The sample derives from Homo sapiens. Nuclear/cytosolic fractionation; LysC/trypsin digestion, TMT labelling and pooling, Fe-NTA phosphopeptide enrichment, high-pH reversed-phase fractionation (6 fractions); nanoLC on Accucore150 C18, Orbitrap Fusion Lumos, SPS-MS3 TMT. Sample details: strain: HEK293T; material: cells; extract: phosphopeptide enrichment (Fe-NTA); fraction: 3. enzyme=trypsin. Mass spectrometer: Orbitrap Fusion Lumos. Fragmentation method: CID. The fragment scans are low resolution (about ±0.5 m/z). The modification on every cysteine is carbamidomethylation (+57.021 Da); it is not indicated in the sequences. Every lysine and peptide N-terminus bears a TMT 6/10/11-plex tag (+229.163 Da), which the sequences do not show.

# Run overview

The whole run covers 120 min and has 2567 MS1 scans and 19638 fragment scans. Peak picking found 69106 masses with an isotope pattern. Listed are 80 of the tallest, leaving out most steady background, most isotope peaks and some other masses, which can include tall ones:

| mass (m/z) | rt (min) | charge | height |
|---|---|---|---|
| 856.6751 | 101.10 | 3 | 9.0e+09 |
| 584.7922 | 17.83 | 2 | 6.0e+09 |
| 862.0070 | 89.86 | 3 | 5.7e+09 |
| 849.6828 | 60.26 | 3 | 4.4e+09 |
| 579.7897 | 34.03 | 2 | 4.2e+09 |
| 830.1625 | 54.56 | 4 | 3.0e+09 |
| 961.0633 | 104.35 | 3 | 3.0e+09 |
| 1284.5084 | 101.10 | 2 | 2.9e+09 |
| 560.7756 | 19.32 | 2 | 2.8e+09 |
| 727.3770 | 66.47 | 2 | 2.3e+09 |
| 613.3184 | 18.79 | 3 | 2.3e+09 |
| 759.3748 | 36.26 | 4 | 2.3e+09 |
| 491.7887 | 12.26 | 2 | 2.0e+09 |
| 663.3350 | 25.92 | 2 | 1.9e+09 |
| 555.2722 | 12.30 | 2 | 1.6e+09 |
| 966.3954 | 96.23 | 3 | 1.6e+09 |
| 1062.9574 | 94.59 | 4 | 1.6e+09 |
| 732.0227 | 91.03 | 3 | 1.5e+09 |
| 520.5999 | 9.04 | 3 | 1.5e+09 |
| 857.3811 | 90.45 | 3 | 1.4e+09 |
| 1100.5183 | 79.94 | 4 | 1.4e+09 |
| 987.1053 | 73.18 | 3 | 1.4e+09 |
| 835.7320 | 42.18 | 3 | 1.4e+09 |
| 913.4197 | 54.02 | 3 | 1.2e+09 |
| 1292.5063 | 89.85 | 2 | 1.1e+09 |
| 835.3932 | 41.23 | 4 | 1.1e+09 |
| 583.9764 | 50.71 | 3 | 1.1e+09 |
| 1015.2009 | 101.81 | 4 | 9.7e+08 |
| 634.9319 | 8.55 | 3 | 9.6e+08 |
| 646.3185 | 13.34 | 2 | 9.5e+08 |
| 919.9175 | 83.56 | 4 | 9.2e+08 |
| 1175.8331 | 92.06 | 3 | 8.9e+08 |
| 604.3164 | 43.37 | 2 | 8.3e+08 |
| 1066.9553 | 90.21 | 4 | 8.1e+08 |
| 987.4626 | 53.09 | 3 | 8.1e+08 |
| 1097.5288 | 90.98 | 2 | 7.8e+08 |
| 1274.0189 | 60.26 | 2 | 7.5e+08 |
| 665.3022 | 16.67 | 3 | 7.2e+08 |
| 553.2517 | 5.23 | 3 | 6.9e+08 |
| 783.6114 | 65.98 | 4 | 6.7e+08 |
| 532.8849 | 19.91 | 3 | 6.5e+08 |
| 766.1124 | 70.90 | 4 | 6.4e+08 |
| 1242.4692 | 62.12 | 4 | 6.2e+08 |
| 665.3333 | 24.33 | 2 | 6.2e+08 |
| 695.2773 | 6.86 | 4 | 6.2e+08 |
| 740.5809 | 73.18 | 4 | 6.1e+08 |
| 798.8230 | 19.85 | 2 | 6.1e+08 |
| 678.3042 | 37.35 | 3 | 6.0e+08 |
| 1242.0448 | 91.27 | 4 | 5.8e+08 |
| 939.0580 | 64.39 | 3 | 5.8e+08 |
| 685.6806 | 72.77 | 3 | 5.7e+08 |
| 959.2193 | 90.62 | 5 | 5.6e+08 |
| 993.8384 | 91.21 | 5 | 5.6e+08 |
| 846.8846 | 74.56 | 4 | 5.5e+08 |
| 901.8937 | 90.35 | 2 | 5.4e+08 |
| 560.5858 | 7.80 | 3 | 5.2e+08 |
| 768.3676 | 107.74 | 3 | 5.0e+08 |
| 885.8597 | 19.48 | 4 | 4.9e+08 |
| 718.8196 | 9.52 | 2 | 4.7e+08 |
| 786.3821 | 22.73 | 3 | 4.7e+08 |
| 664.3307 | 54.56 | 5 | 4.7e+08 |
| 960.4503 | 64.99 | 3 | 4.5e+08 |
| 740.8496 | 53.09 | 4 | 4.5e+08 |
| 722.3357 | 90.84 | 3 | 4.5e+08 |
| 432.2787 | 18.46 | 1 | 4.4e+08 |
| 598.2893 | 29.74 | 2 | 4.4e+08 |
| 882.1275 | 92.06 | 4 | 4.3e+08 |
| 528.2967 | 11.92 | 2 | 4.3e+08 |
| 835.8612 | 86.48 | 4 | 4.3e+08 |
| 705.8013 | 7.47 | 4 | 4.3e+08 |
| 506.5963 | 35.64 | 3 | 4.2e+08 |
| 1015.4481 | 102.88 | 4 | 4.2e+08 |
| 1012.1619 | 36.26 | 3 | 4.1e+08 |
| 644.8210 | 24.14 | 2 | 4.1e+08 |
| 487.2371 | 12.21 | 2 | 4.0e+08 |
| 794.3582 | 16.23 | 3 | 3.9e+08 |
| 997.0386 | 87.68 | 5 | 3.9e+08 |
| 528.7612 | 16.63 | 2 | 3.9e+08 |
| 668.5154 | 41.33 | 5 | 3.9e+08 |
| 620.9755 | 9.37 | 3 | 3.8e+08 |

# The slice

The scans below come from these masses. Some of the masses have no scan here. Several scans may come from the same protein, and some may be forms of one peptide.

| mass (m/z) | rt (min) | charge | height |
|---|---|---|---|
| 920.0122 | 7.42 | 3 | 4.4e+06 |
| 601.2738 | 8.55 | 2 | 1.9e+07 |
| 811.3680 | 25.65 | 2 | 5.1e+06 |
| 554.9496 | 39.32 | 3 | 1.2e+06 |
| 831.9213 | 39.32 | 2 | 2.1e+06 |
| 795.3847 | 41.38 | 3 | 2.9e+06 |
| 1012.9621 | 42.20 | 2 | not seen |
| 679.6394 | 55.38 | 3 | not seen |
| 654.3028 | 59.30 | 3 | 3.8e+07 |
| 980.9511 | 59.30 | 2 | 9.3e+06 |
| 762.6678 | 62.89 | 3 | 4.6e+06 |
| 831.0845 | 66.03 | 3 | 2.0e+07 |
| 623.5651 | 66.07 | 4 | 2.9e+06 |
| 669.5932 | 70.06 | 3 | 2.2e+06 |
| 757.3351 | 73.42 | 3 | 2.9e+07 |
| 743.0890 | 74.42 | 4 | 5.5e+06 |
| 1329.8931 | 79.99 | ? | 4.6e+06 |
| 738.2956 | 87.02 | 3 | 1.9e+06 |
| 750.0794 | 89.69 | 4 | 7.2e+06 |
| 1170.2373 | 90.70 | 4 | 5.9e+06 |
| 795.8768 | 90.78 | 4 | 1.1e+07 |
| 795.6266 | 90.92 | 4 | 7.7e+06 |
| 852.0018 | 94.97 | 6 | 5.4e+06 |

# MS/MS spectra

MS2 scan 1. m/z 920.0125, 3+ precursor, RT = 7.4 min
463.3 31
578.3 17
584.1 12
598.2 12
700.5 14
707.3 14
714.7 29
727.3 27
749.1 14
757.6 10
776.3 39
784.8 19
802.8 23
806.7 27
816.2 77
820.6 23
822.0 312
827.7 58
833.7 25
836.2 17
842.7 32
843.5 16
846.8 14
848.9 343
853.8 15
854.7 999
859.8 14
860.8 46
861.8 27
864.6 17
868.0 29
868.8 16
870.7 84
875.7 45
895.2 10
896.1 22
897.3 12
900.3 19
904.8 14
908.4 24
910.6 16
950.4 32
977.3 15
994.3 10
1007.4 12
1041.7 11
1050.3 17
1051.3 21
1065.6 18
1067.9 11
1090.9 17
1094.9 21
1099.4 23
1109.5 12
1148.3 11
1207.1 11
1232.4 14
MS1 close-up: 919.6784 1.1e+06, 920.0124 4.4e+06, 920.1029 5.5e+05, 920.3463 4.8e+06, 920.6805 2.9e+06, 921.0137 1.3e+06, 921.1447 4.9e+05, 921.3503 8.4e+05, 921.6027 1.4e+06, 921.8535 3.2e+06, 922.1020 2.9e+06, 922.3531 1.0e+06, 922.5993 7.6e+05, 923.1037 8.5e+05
Peak identities:
463.3 → y2
950.4 → y6
776.3 → y10(2+)
833.7 → y11(2+)
727.3 → y10-98(2+)
1094.9 → y16-98(2+)
714.7 → b10-98(2+)
1099.4 → b16-98(2+)
Possible peptides:
* QNGS[Phospho]NDS[Phospho]DRYS[Phospho]DNEEDSK (prob. 85%)
* something unlisted (prob. 15%)

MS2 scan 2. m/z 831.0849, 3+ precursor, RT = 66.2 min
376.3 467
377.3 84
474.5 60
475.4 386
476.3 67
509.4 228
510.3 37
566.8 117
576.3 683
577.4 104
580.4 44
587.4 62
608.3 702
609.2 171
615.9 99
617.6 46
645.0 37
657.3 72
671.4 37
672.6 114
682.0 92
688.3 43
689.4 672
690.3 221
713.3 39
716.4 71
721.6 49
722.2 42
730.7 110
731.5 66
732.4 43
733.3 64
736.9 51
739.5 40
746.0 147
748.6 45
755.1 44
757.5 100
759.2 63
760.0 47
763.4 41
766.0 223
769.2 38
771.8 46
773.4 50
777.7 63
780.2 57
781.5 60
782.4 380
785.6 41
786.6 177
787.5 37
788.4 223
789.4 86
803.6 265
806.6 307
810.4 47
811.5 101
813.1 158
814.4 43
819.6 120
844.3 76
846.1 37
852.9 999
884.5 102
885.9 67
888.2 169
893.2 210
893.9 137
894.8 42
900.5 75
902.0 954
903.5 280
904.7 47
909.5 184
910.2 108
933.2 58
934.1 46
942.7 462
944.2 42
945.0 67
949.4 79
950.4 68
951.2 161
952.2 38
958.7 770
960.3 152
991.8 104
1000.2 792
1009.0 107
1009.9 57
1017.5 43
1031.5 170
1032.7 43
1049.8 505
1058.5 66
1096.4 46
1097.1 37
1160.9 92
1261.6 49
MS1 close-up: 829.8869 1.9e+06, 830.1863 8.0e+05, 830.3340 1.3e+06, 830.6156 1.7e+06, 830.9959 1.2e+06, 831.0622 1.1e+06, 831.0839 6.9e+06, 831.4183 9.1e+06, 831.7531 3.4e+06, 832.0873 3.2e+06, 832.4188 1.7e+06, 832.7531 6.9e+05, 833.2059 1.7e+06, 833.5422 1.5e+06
Peak identities:
376.3 → y1
475.4 → y2
576.3 → y3
689.4 → y4
788.4 → y5
903.5 → y6
1031.5 → y7
1261.6 → y9
893.9 → y13(2+)
942.7 → y14(2+)
991.8 → y15(2+)
608.3 → b4
615.9 → b9(2+)
730.7 → b11(2+)
902.0 → b14(2+)
958.7 → b15(2+)
1009.0 → b16(2+)
1058.5 → b17(2+)
671.4 → y4-18
1017.5 → b8-98
566.8 → b9-98(2+)
682.0 → b11-98(2+)
746.0 → b12-98(2+)
803.6 → b13-98(2+)
909.5 → b15-98(2+)
377.3 → y1+i
476.3 → y2+i
577.4 → y3+i
609.2 → b4+i
690.3 → y4+i
789.4 → y5+i
904.7 → y6+i
1032.7 → y7+i
Possible peptides:
* AAHVPENS[Phospho]DTEQDVLTVK (prob. 95%)

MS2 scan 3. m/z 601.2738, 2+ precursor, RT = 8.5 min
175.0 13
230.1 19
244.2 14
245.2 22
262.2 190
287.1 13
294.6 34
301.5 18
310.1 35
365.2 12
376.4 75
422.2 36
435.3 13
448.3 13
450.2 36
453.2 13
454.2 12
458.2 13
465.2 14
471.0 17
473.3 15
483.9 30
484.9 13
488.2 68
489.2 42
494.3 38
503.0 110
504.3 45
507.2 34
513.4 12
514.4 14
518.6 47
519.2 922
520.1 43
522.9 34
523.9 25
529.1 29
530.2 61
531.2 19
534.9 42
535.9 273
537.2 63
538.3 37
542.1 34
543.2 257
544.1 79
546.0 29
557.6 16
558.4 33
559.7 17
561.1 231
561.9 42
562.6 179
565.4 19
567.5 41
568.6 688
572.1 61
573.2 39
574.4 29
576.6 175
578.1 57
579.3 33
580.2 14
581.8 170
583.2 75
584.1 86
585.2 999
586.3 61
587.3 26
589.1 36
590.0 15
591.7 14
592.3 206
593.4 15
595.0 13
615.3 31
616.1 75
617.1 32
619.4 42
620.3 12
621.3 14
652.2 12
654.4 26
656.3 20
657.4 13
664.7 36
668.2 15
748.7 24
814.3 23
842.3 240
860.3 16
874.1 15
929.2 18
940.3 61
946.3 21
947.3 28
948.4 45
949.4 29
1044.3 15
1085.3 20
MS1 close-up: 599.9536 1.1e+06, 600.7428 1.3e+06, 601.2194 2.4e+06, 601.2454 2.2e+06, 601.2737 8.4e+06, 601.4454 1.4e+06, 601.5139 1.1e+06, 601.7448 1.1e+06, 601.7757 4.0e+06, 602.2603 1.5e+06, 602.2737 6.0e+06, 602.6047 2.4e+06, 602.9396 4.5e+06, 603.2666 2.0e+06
Peak identities:
262.2 → y2
488.2 → y4
585.2 → y5
450.2 → b2
940.3 → b6
654.4 → y6-98
519.2 → b3-98
842.3 → b6-98
422.2 → a2
589.1 → a3
592.3 → p-18(2+)
520.1 → b3-98+i
586.3 → y5+i
Possible peptides:
* GYS[Phospho]PPESR (prob. 98%)

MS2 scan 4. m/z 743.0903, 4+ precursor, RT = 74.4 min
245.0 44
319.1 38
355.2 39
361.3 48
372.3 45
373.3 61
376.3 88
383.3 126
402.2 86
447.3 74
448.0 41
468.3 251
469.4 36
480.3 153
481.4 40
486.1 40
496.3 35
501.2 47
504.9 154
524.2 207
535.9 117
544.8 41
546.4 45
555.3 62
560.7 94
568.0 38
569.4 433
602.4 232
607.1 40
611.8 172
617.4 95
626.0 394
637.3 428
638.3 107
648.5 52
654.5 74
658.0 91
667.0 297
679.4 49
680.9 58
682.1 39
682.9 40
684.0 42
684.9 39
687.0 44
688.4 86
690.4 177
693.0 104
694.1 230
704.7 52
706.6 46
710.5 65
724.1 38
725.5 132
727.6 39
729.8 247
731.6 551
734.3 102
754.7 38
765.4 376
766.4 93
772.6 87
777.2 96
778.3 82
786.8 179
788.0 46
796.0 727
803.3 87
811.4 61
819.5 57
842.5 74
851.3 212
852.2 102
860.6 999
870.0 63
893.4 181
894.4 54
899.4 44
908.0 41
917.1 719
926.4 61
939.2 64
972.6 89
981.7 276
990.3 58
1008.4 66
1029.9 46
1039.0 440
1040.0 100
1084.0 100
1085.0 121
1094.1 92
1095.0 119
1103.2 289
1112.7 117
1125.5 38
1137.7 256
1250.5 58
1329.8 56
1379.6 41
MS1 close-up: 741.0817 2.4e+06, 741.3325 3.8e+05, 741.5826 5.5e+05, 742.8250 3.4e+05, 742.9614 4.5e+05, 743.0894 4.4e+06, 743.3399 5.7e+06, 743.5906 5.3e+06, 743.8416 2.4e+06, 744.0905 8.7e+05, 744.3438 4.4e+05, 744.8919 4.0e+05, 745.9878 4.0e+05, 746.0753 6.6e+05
Peak identities:
468.3 → y4
803.3 → y7
402.2 → y7(2+)
480.3 → y8(2+)
544.8 → y9(2+)
602.4 → y10(2+)
667.0 → y11(2+)
731.6 → y12(2+)
796.0 → y13(2+)
860.6 → y14(2+)
917.1 → y15(2+)
611.8 → y15(3+)
981.7 → y16(2+)
1039.0 → y17(2+)
693.0 → y17(3+)
1103.2 → y18(2+)
361.3 → b1
524.2 → b2
637.3 → b3
765.4 → b4
893.4 → b5
1008.4 → b6
504.9 → b6(2+)
569.4 → b7(2+)
626.0 → b8(2+)
1379.6 → b9
819.5 → b11(2+)
1084.0 → b15(2+)
1112.7 → b16(2+)
658.0 → y11-18(2+)
786.8 → y13-18(2+)
811.4 → y14-98(2+)
851.3 → y14-18(2+)
1094.1 → y18-18(2+)
469.4 → y4+i
638.3 → b3+i
766.4 → b4+i
894.4 → b5+i
Possible peptides:
* MYLQQDELEEEEDERGPT[Phospho]PPVR (prob. 99%)

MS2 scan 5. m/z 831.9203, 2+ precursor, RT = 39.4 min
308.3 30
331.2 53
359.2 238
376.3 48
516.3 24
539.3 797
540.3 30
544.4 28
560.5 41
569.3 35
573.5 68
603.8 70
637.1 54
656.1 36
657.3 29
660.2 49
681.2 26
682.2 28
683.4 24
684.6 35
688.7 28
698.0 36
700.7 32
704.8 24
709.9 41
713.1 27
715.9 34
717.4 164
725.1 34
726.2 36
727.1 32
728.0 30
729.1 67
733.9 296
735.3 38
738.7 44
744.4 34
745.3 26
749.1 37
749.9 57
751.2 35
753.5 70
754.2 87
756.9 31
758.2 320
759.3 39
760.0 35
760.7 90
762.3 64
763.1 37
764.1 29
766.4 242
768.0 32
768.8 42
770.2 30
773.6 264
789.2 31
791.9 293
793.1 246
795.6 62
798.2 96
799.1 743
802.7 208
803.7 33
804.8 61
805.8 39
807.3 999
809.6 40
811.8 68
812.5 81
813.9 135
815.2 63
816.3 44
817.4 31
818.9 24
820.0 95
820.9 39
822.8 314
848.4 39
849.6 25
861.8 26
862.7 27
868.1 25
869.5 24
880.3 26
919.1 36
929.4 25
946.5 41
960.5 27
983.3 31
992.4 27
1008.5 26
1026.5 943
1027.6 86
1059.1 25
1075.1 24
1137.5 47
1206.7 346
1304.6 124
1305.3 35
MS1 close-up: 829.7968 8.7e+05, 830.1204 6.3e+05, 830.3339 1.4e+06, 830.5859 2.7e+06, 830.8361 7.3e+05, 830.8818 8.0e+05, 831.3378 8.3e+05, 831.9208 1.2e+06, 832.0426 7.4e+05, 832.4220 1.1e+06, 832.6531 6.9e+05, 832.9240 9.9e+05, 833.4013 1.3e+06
Peak identities:
516.3 → y6
717.4 → y9
1026.5 → y12
1304.6 → y14
359.2 → b1
637.1 → b3
946.5 → b6
1008.5 → y12-18
1206.7 → y14-98
539.3 → b3-98
815.2 → b5-18
848.4 → b6-98
331.2 → a1
822.8 → p-18(2+)
540.3 → b3-98+i
849.6 → b6-98+i
1027.6 → y12+i
Possible peptides:
* EPT[Phospho]PVLGSGAAAAGR (prob. 99%)

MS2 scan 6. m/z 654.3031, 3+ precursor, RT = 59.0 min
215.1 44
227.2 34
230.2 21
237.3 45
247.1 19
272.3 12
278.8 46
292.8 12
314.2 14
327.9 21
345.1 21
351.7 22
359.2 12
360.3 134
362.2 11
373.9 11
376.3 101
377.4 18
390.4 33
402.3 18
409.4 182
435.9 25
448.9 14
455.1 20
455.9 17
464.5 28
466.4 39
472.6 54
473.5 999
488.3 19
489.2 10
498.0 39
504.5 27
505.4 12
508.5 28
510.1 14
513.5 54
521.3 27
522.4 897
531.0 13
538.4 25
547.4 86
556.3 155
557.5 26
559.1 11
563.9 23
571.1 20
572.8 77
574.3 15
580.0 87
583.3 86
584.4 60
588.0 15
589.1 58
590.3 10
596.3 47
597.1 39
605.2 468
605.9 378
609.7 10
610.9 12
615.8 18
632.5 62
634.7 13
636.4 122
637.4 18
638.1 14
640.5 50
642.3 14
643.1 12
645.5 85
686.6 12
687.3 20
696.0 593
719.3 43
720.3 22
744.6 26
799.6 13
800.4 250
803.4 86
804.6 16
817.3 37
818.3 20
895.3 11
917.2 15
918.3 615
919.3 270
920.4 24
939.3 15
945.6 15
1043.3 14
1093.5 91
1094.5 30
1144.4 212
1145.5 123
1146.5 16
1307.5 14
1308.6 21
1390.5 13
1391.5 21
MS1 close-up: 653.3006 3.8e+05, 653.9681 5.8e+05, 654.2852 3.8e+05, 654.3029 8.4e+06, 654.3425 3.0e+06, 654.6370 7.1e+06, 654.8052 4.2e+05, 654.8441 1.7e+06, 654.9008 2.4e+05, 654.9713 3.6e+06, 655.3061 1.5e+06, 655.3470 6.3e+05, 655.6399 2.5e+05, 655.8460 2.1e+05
Peak identities:
376.3 → y1
237.3 → y2(2+)
327.9 → y3(2+)
817.3 → y4
409.4 → y4(2+)
522.4 → y6(2+)
580.0 → y7(2+)
803.4 → b4
918.3 → b5
508.5 → b6(2+)
1144.4 → b7
572.8 → b7(2+)
556.3 → y3-98
636.4 → y3-18
278.8 → y3-98(2+)
800.4 → y4-17
360.3 → y4-98(2+)
563.9 → b7-18(2+)
645.5 → b8-18(2+)
696.0 → b9-98(2+)
377.4 → y1+i
637.4 → y3-18+i
804.6 → b4+i
818.3 → y4+i
919.3 → b5+i
1145.5 → b7+i
Possible peptides:
* EEEWDPEYT[Phospho]PK (prob. 99%)

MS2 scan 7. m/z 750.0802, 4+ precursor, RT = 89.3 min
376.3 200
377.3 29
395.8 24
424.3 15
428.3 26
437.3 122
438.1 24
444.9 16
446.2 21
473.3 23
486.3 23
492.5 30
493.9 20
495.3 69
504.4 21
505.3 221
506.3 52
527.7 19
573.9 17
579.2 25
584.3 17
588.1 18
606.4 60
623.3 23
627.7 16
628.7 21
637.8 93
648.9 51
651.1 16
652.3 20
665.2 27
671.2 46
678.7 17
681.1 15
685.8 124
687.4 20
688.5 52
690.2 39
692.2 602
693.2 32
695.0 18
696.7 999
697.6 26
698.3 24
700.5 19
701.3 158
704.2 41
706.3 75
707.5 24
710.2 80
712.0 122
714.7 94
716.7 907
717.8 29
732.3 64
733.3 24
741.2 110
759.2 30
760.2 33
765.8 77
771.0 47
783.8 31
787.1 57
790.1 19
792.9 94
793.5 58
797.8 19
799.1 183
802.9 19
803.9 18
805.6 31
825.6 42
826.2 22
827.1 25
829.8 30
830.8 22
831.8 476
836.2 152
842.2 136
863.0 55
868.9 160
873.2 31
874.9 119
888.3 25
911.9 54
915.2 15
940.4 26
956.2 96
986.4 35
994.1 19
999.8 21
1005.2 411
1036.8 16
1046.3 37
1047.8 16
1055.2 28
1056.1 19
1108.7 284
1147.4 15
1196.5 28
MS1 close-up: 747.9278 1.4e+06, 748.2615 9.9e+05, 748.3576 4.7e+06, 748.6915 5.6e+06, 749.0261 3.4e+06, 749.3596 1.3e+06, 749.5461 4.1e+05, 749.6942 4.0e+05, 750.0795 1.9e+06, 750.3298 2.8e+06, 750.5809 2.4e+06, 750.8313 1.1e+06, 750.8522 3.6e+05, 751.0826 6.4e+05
Peak identities:
376.3 → y1
505.3 → y2
606.4 → y3
888.3 → y5
1005.2 → b15(2+)
805.6 → b12-98(2+)
863.0 → b13-98(2+)
956.2 → b15-98(2+)
377.3 → y1+i
506.3 → y2+i
Possible peptides:
* IEFQVHALEDES[Phospho]DGETS[Phospho]DTEK (prob. 90%)
* IEFQVHALEDES[Phospho]DGET[Phospho]SDTEK (prob. 5%)

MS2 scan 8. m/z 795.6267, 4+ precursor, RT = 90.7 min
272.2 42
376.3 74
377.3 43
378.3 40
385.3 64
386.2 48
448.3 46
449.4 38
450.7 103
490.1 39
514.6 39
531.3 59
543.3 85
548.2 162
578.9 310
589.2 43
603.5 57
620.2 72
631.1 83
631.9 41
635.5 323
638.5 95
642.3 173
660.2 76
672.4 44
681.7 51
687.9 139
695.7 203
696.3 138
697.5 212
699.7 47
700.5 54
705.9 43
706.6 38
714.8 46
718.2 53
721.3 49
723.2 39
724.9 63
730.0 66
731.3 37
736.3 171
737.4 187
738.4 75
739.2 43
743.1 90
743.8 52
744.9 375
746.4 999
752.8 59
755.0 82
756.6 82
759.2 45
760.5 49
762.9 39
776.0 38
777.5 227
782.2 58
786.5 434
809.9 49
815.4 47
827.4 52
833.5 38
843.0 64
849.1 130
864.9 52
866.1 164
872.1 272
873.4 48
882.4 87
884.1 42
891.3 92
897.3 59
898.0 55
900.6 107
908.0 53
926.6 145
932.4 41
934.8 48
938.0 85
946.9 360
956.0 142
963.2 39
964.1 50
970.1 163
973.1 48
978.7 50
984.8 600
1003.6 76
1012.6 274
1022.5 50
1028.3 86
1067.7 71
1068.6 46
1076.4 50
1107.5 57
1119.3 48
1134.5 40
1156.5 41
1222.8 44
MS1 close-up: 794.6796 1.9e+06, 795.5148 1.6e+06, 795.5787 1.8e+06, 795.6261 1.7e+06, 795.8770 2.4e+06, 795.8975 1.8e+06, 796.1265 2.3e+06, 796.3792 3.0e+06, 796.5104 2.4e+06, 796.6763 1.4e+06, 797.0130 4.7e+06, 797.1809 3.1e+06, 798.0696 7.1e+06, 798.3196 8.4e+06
Peak identities:
272.2 → y2
548.2 → y4
635.5 → y5
736.3 → y6
755.0 → y12(2+)
891.3 → y15(2+)
956.0 → y16(2+)
1012.6 → y17(2+)
1076.4 → y18(2+)
543.3 → b3
642.3 → b4
900.6 → b6
450.7 → b6(2+)
1156.5 → b8
578.9 → b8(2+)
946.9 → y16-18(2+)
882.4 → b6-18 or y15-18(2+)
1028.3 → b7 or y8-18
Possible peptides:
* VVDVEEQQLEESGPHDLT[Phospho]ETSYLPR (prob. 50%)
* VVDVEEQQLEES[Phospho]GPHDLTETSYLPR (prob. 40%)
* VVDVEEQQLEESGPHDLTETS[Phospho]YLPR (prob. 5%)

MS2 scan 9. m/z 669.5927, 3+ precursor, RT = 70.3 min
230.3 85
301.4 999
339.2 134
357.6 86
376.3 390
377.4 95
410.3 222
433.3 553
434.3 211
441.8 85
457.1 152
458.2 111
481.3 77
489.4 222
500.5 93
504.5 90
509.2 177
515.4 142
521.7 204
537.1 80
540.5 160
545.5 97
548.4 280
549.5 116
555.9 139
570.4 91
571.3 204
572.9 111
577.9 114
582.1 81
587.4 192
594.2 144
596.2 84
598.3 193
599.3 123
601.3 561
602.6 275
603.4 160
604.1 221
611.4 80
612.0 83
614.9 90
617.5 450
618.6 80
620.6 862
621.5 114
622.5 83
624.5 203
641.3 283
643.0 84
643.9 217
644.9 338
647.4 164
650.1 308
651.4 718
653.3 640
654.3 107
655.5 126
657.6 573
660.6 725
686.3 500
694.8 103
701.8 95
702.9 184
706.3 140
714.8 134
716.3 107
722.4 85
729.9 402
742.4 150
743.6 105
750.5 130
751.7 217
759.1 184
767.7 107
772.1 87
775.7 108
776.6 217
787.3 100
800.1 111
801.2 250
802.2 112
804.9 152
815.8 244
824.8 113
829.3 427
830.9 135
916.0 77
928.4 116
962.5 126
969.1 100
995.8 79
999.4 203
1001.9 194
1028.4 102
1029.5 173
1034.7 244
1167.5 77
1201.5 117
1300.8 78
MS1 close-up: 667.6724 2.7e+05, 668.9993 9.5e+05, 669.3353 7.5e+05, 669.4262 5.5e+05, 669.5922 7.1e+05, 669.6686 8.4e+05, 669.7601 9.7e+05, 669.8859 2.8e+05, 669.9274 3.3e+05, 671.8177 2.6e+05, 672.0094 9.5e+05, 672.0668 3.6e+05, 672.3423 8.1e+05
Peak identities: none made
Possible peptides: unidentified

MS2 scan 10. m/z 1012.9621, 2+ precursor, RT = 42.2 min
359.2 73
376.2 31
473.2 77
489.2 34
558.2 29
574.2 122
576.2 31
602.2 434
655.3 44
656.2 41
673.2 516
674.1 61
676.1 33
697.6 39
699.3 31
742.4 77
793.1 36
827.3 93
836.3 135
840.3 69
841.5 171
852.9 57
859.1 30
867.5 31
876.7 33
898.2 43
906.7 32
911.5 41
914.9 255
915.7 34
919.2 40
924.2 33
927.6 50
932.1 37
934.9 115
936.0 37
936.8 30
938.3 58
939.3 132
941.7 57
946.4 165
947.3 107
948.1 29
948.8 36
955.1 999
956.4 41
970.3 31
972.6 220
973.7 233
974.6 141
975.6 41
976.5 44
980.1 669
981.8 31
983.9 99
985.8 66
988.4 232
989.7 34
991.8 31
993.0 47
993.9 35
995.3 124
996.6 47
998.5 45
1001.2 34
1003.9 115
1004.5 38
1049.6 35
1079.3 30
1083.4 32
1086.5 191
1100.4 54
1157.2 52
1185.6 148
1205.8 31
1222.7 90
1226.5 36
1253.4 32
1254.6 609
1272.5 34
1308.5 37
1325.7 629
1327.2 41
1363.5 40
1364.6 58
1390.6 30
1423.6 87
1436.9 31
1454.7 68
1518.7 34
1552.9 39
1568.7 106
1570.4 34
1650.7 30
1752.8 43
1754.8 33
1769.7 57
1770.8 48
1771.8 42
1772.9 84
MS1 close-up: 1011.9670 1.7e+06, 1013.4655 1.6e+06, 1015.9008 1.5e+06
Peak identities:
489.2 → y4
576.2 → y5
673.2 → y6
840.3 → y7
939.3 → y8
1423.6 → y12
359.2 → b1
473.2 → b2
602.2 → b3
699.3 → b4
827.3 → b5
1086.5 → b7
1185.6 → b8
1650.7 → b12
558.2 → y5-18
742.4 → y7-98
1100.4 → y10-98
1308.5 → y11-18
1325.7 → y12-98
1454.7 → y13-98
1568.7 → y14-98
938.3 → b6-17
1254.6 → b9-98
1752.8 → b14-98
574.2 → a3
1003.9 → p-18(2+)
674.1 → y6+i
Possible peptides:
* ENEPQQMVS[Phospho]PSNSLR (prob. 98%)

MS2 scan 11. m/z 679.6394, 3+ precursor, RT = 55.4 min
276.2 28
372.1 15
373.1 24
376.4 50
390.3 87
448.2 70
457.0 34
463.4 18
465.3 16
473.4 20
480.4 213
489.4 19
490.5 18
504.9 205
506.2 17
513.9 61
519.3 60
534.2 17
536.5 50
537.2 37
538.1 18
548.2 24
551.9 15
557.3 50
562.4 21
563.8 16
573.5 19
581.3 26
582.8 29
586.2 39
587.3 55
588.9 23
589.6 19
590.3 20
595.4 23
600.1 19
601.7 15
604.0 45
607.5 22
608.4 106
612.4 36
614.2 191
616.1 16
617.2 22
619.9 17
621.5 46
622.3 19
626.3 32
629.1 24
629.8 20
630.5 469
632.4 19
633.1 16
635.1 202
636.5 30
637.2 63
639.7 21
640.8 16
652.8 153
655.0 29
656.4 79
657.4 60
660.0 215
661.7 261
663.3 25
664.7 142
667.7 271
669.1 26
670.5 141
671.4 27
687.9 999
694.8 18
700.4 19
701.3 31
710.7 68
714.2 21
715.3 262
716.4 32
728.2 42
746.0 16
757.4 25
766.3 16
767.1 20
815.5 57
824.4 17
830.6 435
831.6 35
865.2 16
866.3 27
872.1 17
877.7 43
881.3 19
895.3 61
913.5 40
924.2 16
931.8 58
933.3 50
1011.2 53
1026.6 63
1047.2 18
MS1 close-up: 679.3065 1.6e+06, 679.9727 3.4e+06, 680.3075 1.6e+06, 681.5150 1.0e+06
Peak identities:
276.2 → y2
390.3 → y3
519.3 → y4
757.4 → y6
1011.2 → y8
661.7 → y11(2+)
1026.6 → b8
652.8 → y11-18(2+)
504.9 → b8-18(2+)
376.4 → a2
715.3 → b5 or b11-18(2+)
Possible peptides:
* SSTPLPTISS[Phospho]S[Phospho]AENTR (prob. 65%)
* SSTPLPTIS[Phospho]SS[Phospho]AENTR (prob. 30%)
* SSTPLPTIS[Phospho]S[Phospho]SAENTR (prob. 5%)

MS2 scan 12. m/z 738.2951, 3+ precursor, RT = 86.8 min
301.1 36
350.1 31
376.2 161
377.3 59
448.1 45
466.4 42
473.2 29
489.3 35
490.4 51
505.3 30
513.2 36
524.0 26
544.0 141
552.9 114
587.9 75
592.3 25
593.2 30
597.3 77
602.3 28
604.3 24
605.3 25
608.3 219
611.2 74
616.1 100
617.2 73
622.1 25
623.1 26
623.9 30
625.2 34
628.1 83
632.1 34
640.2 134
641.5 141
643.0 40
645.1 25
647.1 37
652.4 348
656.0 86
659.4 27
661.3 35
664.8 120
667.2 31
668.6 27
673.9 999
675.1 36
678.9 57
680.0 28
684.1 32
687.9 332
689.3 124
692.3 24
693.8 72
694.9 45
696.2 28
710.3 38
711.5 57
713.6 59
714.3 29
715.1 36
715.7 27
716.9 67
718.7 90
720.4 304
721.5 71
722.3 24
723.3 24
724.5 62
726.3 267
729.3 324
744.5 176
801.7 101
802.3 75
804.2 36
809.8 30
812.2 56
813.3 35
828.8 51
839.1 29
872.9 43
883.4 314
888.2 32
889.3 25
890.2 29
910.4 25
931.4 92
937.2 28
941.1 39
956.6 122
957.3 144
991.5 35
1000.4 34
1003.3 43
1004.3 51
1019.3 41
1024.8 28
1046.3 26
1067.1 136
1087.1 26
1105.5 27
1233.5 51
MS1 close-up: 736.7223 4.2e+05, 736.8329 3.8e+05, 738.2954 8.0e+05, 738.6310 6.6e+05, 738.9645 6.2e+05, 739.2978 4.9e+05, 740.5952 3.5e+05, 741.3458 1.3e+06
Peak identities:
448.1 → y3
611.2 → y4
726.3 → y5
910.4 → y7
616.1 → b4
802.3 → b5
931.4 → b6
1046.3 → b7
652.4 → b9(2+)
687.9 → b10(2+)
744.5 → b11(2+)
801.7 → b12(2+)
883.4 → b13(2+)
957.3 → b14(2+)
350.1 → y3-98
513.2 → y4-98
628.1 → y5-98
812.2 → y7-98
813.3 → y7-98+i
Possible peptides:
* AEGEWEDQEALDYFS[Phospho]D (prob. 90%)

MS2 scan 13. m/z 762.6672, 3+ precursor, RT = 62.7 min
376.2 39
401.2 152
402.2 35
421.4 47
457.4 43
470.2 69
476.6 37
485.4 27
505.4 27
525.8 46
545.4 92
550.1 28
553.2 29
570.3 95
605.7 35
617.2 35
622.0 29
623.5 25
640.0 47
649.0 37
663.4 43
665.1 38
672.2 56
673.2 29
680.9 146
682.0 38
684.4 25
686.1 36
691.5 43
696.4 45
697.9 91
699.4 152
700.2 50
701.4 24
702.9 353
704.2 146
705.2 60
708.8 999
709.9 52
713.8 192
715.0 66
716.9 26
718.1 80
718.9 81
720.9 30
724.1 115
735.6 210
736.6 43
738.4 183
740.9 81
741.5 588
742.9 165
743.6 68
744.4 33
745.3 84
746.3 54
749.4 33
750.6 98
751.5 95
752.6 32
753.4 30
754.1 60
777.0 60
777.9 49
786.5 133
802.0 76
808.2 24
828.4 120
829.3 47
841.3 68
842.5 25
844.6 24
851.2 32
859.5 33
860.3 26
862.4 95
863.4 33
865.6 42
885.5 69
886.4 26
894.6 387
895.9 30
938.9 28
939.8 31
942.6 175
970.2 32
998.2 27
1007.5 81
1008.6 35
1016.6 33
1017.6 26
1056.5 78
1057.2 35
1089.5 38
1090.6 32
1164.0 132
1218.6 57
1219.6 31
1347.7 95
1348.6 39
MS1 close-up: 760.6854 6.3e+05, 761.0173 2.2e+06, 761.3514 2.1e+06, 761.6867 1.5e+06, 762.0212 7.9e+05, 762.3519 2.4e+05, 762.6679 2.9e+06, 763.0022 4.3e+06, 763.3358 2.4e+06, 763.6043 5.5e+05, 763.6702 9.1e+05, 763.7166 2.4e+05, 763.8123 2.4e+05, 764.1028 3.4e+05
Peak identities:
401.2 → y3
570.3 → b3
699.4 → b4
828.4 → b5
1089.5 → b7
545.4 → b7(2+)
1218.6 → b8
1347.7 → b9
742.9 → b10(2+)
786.5 → b11(2+)
617.2 → y5-98
704.2 → y6-98
841.3 → y7-98
680.9 → y11-98(2+)
745.3 → y12-98(2+)
894.6 → b13-98(2+)
1007.5 → b15-98(2+)
402.2 → y3+i
700.2 → b4+i
705.2 → y6-98+i
829.3 → b5+i
842.5 → y7-98+i
1090.6 → b7+i
1219.6 → b8+i
1348.6 → b9+i
Possible peptides:
* NLLEENFEEHSM[Oxidation]S[Phospho]PER (prob. 98%)

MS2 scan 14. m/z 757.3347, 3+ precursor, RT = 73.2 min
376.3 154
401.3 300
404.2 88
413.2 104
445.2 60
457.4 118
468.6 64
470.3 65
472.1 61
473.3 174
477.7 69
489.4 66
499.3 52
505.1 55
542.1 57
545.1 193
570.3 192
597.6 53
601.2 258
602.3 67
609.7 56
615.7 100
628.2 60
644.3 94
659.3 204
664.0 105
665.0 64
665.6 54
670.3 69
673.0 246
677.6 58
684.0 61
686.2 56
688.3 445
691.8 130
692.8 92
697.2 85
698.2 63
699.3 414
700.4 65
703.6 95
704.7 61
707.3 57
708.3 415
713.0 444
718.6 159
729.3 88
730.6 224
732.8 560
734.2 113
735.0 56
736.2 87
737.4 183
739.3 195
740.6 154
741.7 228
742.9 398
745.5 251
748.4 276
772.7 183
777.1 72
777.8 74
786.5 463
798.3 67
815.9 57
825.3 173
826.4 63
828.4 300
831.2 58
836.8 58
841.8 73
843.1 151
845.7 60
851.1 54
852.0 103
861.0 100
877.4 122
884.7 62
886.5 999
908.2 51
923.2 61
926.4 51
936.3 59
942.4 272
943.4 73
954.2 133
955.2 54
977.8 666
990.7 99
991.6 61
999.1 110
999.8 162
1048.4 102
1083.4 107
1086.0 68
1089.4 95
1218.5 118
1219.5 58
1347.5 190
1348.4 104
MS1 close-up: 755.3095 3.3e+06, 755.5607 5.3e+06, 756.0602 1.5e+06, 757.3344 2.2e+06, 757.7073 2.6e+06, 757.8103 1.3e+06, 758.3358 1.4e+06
Relative to scan 13, this peptide measures about 16.00 Da lighter. The peaks in common include scan 13's b3, b4, b5, b7, b8, b9, b10(2+) and y3.
Peak identities:
401.3 → y3
923.2 → y7
786.5 → y12(2+)
457.4 → b2
570.3 → b3
699.3 → b4
828.4 → b5
942.4 → b6
1089.4 → b7
1218.5 → b8
609.7 → b8(2+)
1347.5 → b9
742.9 → b10(2+)
1048.4 → b15(2+)
601.2 → y5-18
688.3 → y6-98
825.3 → y7-98
413.2 → y7-98(2+)
477.7 → y8-98(2+)
1083.4 → y9-98
542.1 → y9-98(2+)
615.7 → y10-98(2+)
673.0 → y11-98(2+)
737.4 → y12-98(2+)
843.1 → b12-98(2+)
886.5 → b13-98(2+)
602.3 → y5-18+i
700.4 → b4+i
943.4 → b6+i
1219.5 → b8+i
1348.4 → b9+i
Possible peptides:
* NLLEENFEEHS[Phospho]MSPER (prob. 60%)
* NLLEENFEEHSMS[Phospho]PER (prob. 40%)

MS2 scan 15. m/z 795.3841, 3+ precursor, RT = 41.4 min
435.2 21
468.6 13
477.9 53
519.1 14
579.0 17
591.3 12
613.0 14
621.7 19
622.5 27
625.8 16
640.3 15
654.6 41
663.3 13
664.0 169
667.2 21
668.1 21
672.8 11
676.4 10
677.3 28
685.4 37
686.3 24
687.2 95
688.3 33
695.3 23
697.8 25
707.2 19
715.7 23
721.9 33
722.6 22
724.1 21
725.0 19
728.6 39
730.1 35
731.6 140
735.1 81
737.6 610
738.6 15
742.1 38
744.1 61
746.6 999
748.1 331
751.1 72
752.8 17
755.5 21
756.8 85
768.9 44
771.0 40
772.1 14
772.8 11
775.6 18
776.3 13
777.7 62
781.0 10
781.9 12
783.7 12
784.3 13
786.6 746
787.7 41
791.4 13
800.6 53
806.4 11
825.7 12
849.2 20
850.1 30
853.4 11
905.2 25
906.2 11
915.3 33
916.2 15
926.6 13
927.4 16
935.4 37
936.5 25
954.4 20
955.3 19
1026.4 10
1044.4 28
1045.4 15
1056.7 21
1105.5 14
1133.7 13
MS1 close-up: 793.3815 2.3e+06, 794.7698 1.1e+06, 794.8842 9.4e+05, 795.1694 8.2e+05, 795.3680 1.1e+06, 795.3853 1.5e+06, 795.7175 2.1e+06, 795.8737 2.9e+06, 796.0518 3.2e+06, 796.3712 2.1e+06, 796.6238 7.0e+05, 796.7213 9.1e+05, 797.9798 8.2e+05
Peak identities:
687.2 → y6
915.3 → y8
1044.4 → y9
935.4 → b6
735.1 → b10(2+)
737.6 → b17(3+)
744.1 → b11-98(2+)
1056.7 → b17-98(2+)
731.6 → b17-18(3+) or b17-17(3+)
688.3 → y6+i
916.2 → y8+i
936.5 → b6+i
1045.4 → y9+i
Possible peptides:
* LHQVVETS[Phospho]HEDLPASQER (prob. 75%)
* LHQVVET[Phospho]SHEDLPASQER (prob. 15%)

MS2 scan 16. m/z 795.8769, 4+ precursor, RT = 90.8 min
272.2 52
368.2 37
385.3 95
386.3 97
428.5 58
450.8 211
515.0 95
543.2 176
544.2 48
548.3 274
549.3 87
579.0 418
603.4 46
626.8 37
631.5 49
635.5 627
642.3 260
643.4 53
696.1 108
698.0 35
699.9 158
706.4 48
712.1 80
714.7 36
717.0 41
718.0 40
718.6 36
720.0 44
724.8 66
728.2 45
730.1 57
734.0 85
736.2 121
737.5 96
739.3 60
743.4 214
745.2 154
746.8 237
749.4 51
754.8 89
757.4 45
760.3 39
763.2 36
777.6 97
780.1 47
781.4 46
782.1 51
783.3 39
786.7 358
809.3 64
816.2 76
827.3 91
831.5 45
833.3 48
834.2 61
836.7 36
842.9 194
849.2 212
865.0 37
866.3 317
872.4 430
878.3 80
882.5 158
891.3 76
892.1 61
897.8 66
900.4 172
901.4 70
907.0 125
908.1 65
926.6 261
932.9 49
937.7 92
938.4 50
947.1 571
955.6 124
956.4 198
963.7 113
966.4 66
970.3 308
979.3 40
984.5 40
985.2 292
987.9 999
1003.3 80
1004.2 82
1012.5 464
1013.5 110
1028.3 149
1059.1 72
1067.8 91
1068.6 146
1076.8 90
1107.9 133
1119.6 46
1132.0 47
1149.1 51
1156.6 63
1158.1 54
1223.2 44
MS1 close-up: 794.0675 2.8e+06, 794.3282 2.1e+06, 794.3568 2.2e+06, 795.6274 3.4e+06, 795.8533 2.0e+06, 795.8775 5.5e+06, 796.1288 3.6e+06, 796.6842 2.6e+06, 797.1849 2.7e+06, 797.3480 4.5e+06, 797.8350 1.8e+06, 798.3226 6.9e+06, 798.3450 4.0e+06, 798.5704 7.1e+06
Peak identities:
272.2 → y2
385.3 → y3
548.3 → y4
736.2 → y6
966.4 → y8
1012.5 → y17(2+)
1076.8 → y18(2+)
543.2 → b3
642.3 → b4
900.4 → b6
450.8 → b6(2+)
1156.6 → b8
579.0 → b8(2+)
699.9 → b10(2+)
1107.9 → b17(2+)
1158.1 → b18(2+)
368.2 → y3-17
907.0 → y16-98(2+)
963.7 → y17-98(2+)
635.5 → y5 or b9(2+)
743.4 → y13(2+) or a5
827.3 → b13-98(2+) or y14(2+)
882.5 → y15-18(2+) or b6-18
544.2 → b3+i
549.3 → y4+i
643.4 → b4+i
901.4 → b6+i
Possible peptides:
* VVDVEEQQLEES[Phospho]GPHDLTETSYLPR picked at isotope +1 (prob. 45%)
* VVDVEEQQLEESGPHDLT[Phospho]ETSYLPR picked at isotope +1 (prob. 40%)
* VVDVEEQQLEESGPHDLTETS[Phospho]YLPR picked at isotope +1 (prob. 10%)

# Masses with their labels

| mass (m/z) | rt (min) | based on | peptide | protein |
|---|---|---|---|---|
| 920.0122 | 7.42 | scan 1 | QNGS[Phospho]NDS[Phospho]DRYS[Phospho]DNEEDSK | TMPO |
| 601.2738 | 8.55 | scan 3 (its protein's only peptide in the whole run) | GYS[Phospho]PPESR | TRIP12 (rests on one peptide) |
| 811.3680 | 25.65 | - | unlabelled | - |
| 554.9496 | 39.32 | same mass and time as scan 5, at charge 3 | EPT[Phospho]PVLGSGAAAAGR | TMPO |
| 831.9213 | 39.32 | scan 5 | EPT[Phospho]PVLGSGAAAAGR | TMPO |
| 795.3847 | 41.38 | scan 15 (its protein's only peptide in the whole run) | LHQVVETS[Phospho]HEDLPASQER (site uncertain) | BUB1 (rests on one peptide) |
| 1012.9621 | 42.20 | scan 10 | ENEPQQMVS[Phospho]PSNSLR | ZNF106 |
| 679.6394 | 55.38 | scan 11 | SSTPLPTISS[Phospho]S[Phospho]AENTR (site uncertain) | TMPO |
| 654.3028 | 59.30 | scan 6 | EEEWDPEYT[Phospho]PK | BCLAF1 (or a close relative) |
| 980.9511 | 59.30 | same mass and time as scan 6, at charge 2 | EEEWDPEYT[Phospho]PK | BCLAF1 (or a close relative) |
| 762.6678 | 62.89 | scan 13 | NLLEENFEEHSM[Oxidation]S[Phospho]PER | BRCA1 |
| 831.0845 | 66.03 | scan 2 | AAHVPENS[Phospho]DTEQDVLTVK | ZNF106 |
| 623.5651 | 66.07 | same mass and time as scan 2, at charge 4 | AAHVPENS[Phospho]DTEQDVLTVK | ZNF106 |
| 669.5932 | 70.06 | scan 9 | unlabelled | - |
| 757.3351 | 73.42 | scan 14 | NLLEENFEEHS[Phospho]MSPER (site uncertain) | BRCA1 |
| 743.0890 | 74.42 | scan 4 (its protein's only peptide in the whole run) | MYLQQDELEEEEDERGPT[Phospho]PPVR | ROBO1 (rests on one peptide) |
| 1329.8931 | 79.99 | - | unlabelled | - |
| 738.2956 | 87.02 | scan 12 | AEGEWEDQEALDYFS[Phospho]D | BCLAF1 |
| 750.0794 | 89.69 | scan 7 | IEFQVHALEDES[Phospho]DGETS[Phospho]DTEK (site uncertain) | ZNF106 |
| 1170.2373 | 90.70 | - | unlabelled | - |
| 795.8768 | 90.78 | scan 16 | VVDVEEQQLEES[Phospho]GPHDLTETSYLPR picked at isotope +1 (site uncertain) | BRCA1 |
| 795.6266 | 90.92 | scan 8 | VVDVEEQQLEESGPHDLT[Phospho]ETSYLPR (site uncertain) | BRCA1 |
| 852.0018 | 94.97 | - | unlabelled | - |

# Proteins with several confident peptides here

- Scans 1, 5 and 11: 3 peptides of Lamina-associated polypeptide 2, isoforms beta/gamma (TMPO, P42167). These scans cover residues 72-86 and 158-191 of its 454 residues.
- Scans 2, 7 and 10: 3 peptides of Zinc finger protein 106 (ZNF106, Q9H2Y7). These scans cover residues 579-599, 885-899 and 1363-1380 of its 1883 residues.
- Scans 6 and 12: 2 peptides of Bcl-2-associated transcription factor 1 (BCLAF1, Q9NYF8). These scans cover residues 371-386 and 832-842 of its 920 residues. 1 of the peptides could also come from a close relative.
- Scans 8, 13, 14 and 16: 2 peptides of Breast cancer type 1 susceptibility protein (BRCA1, P38398). These scans cover residues 997-1012 and 1531-1555 of its 1863 residues.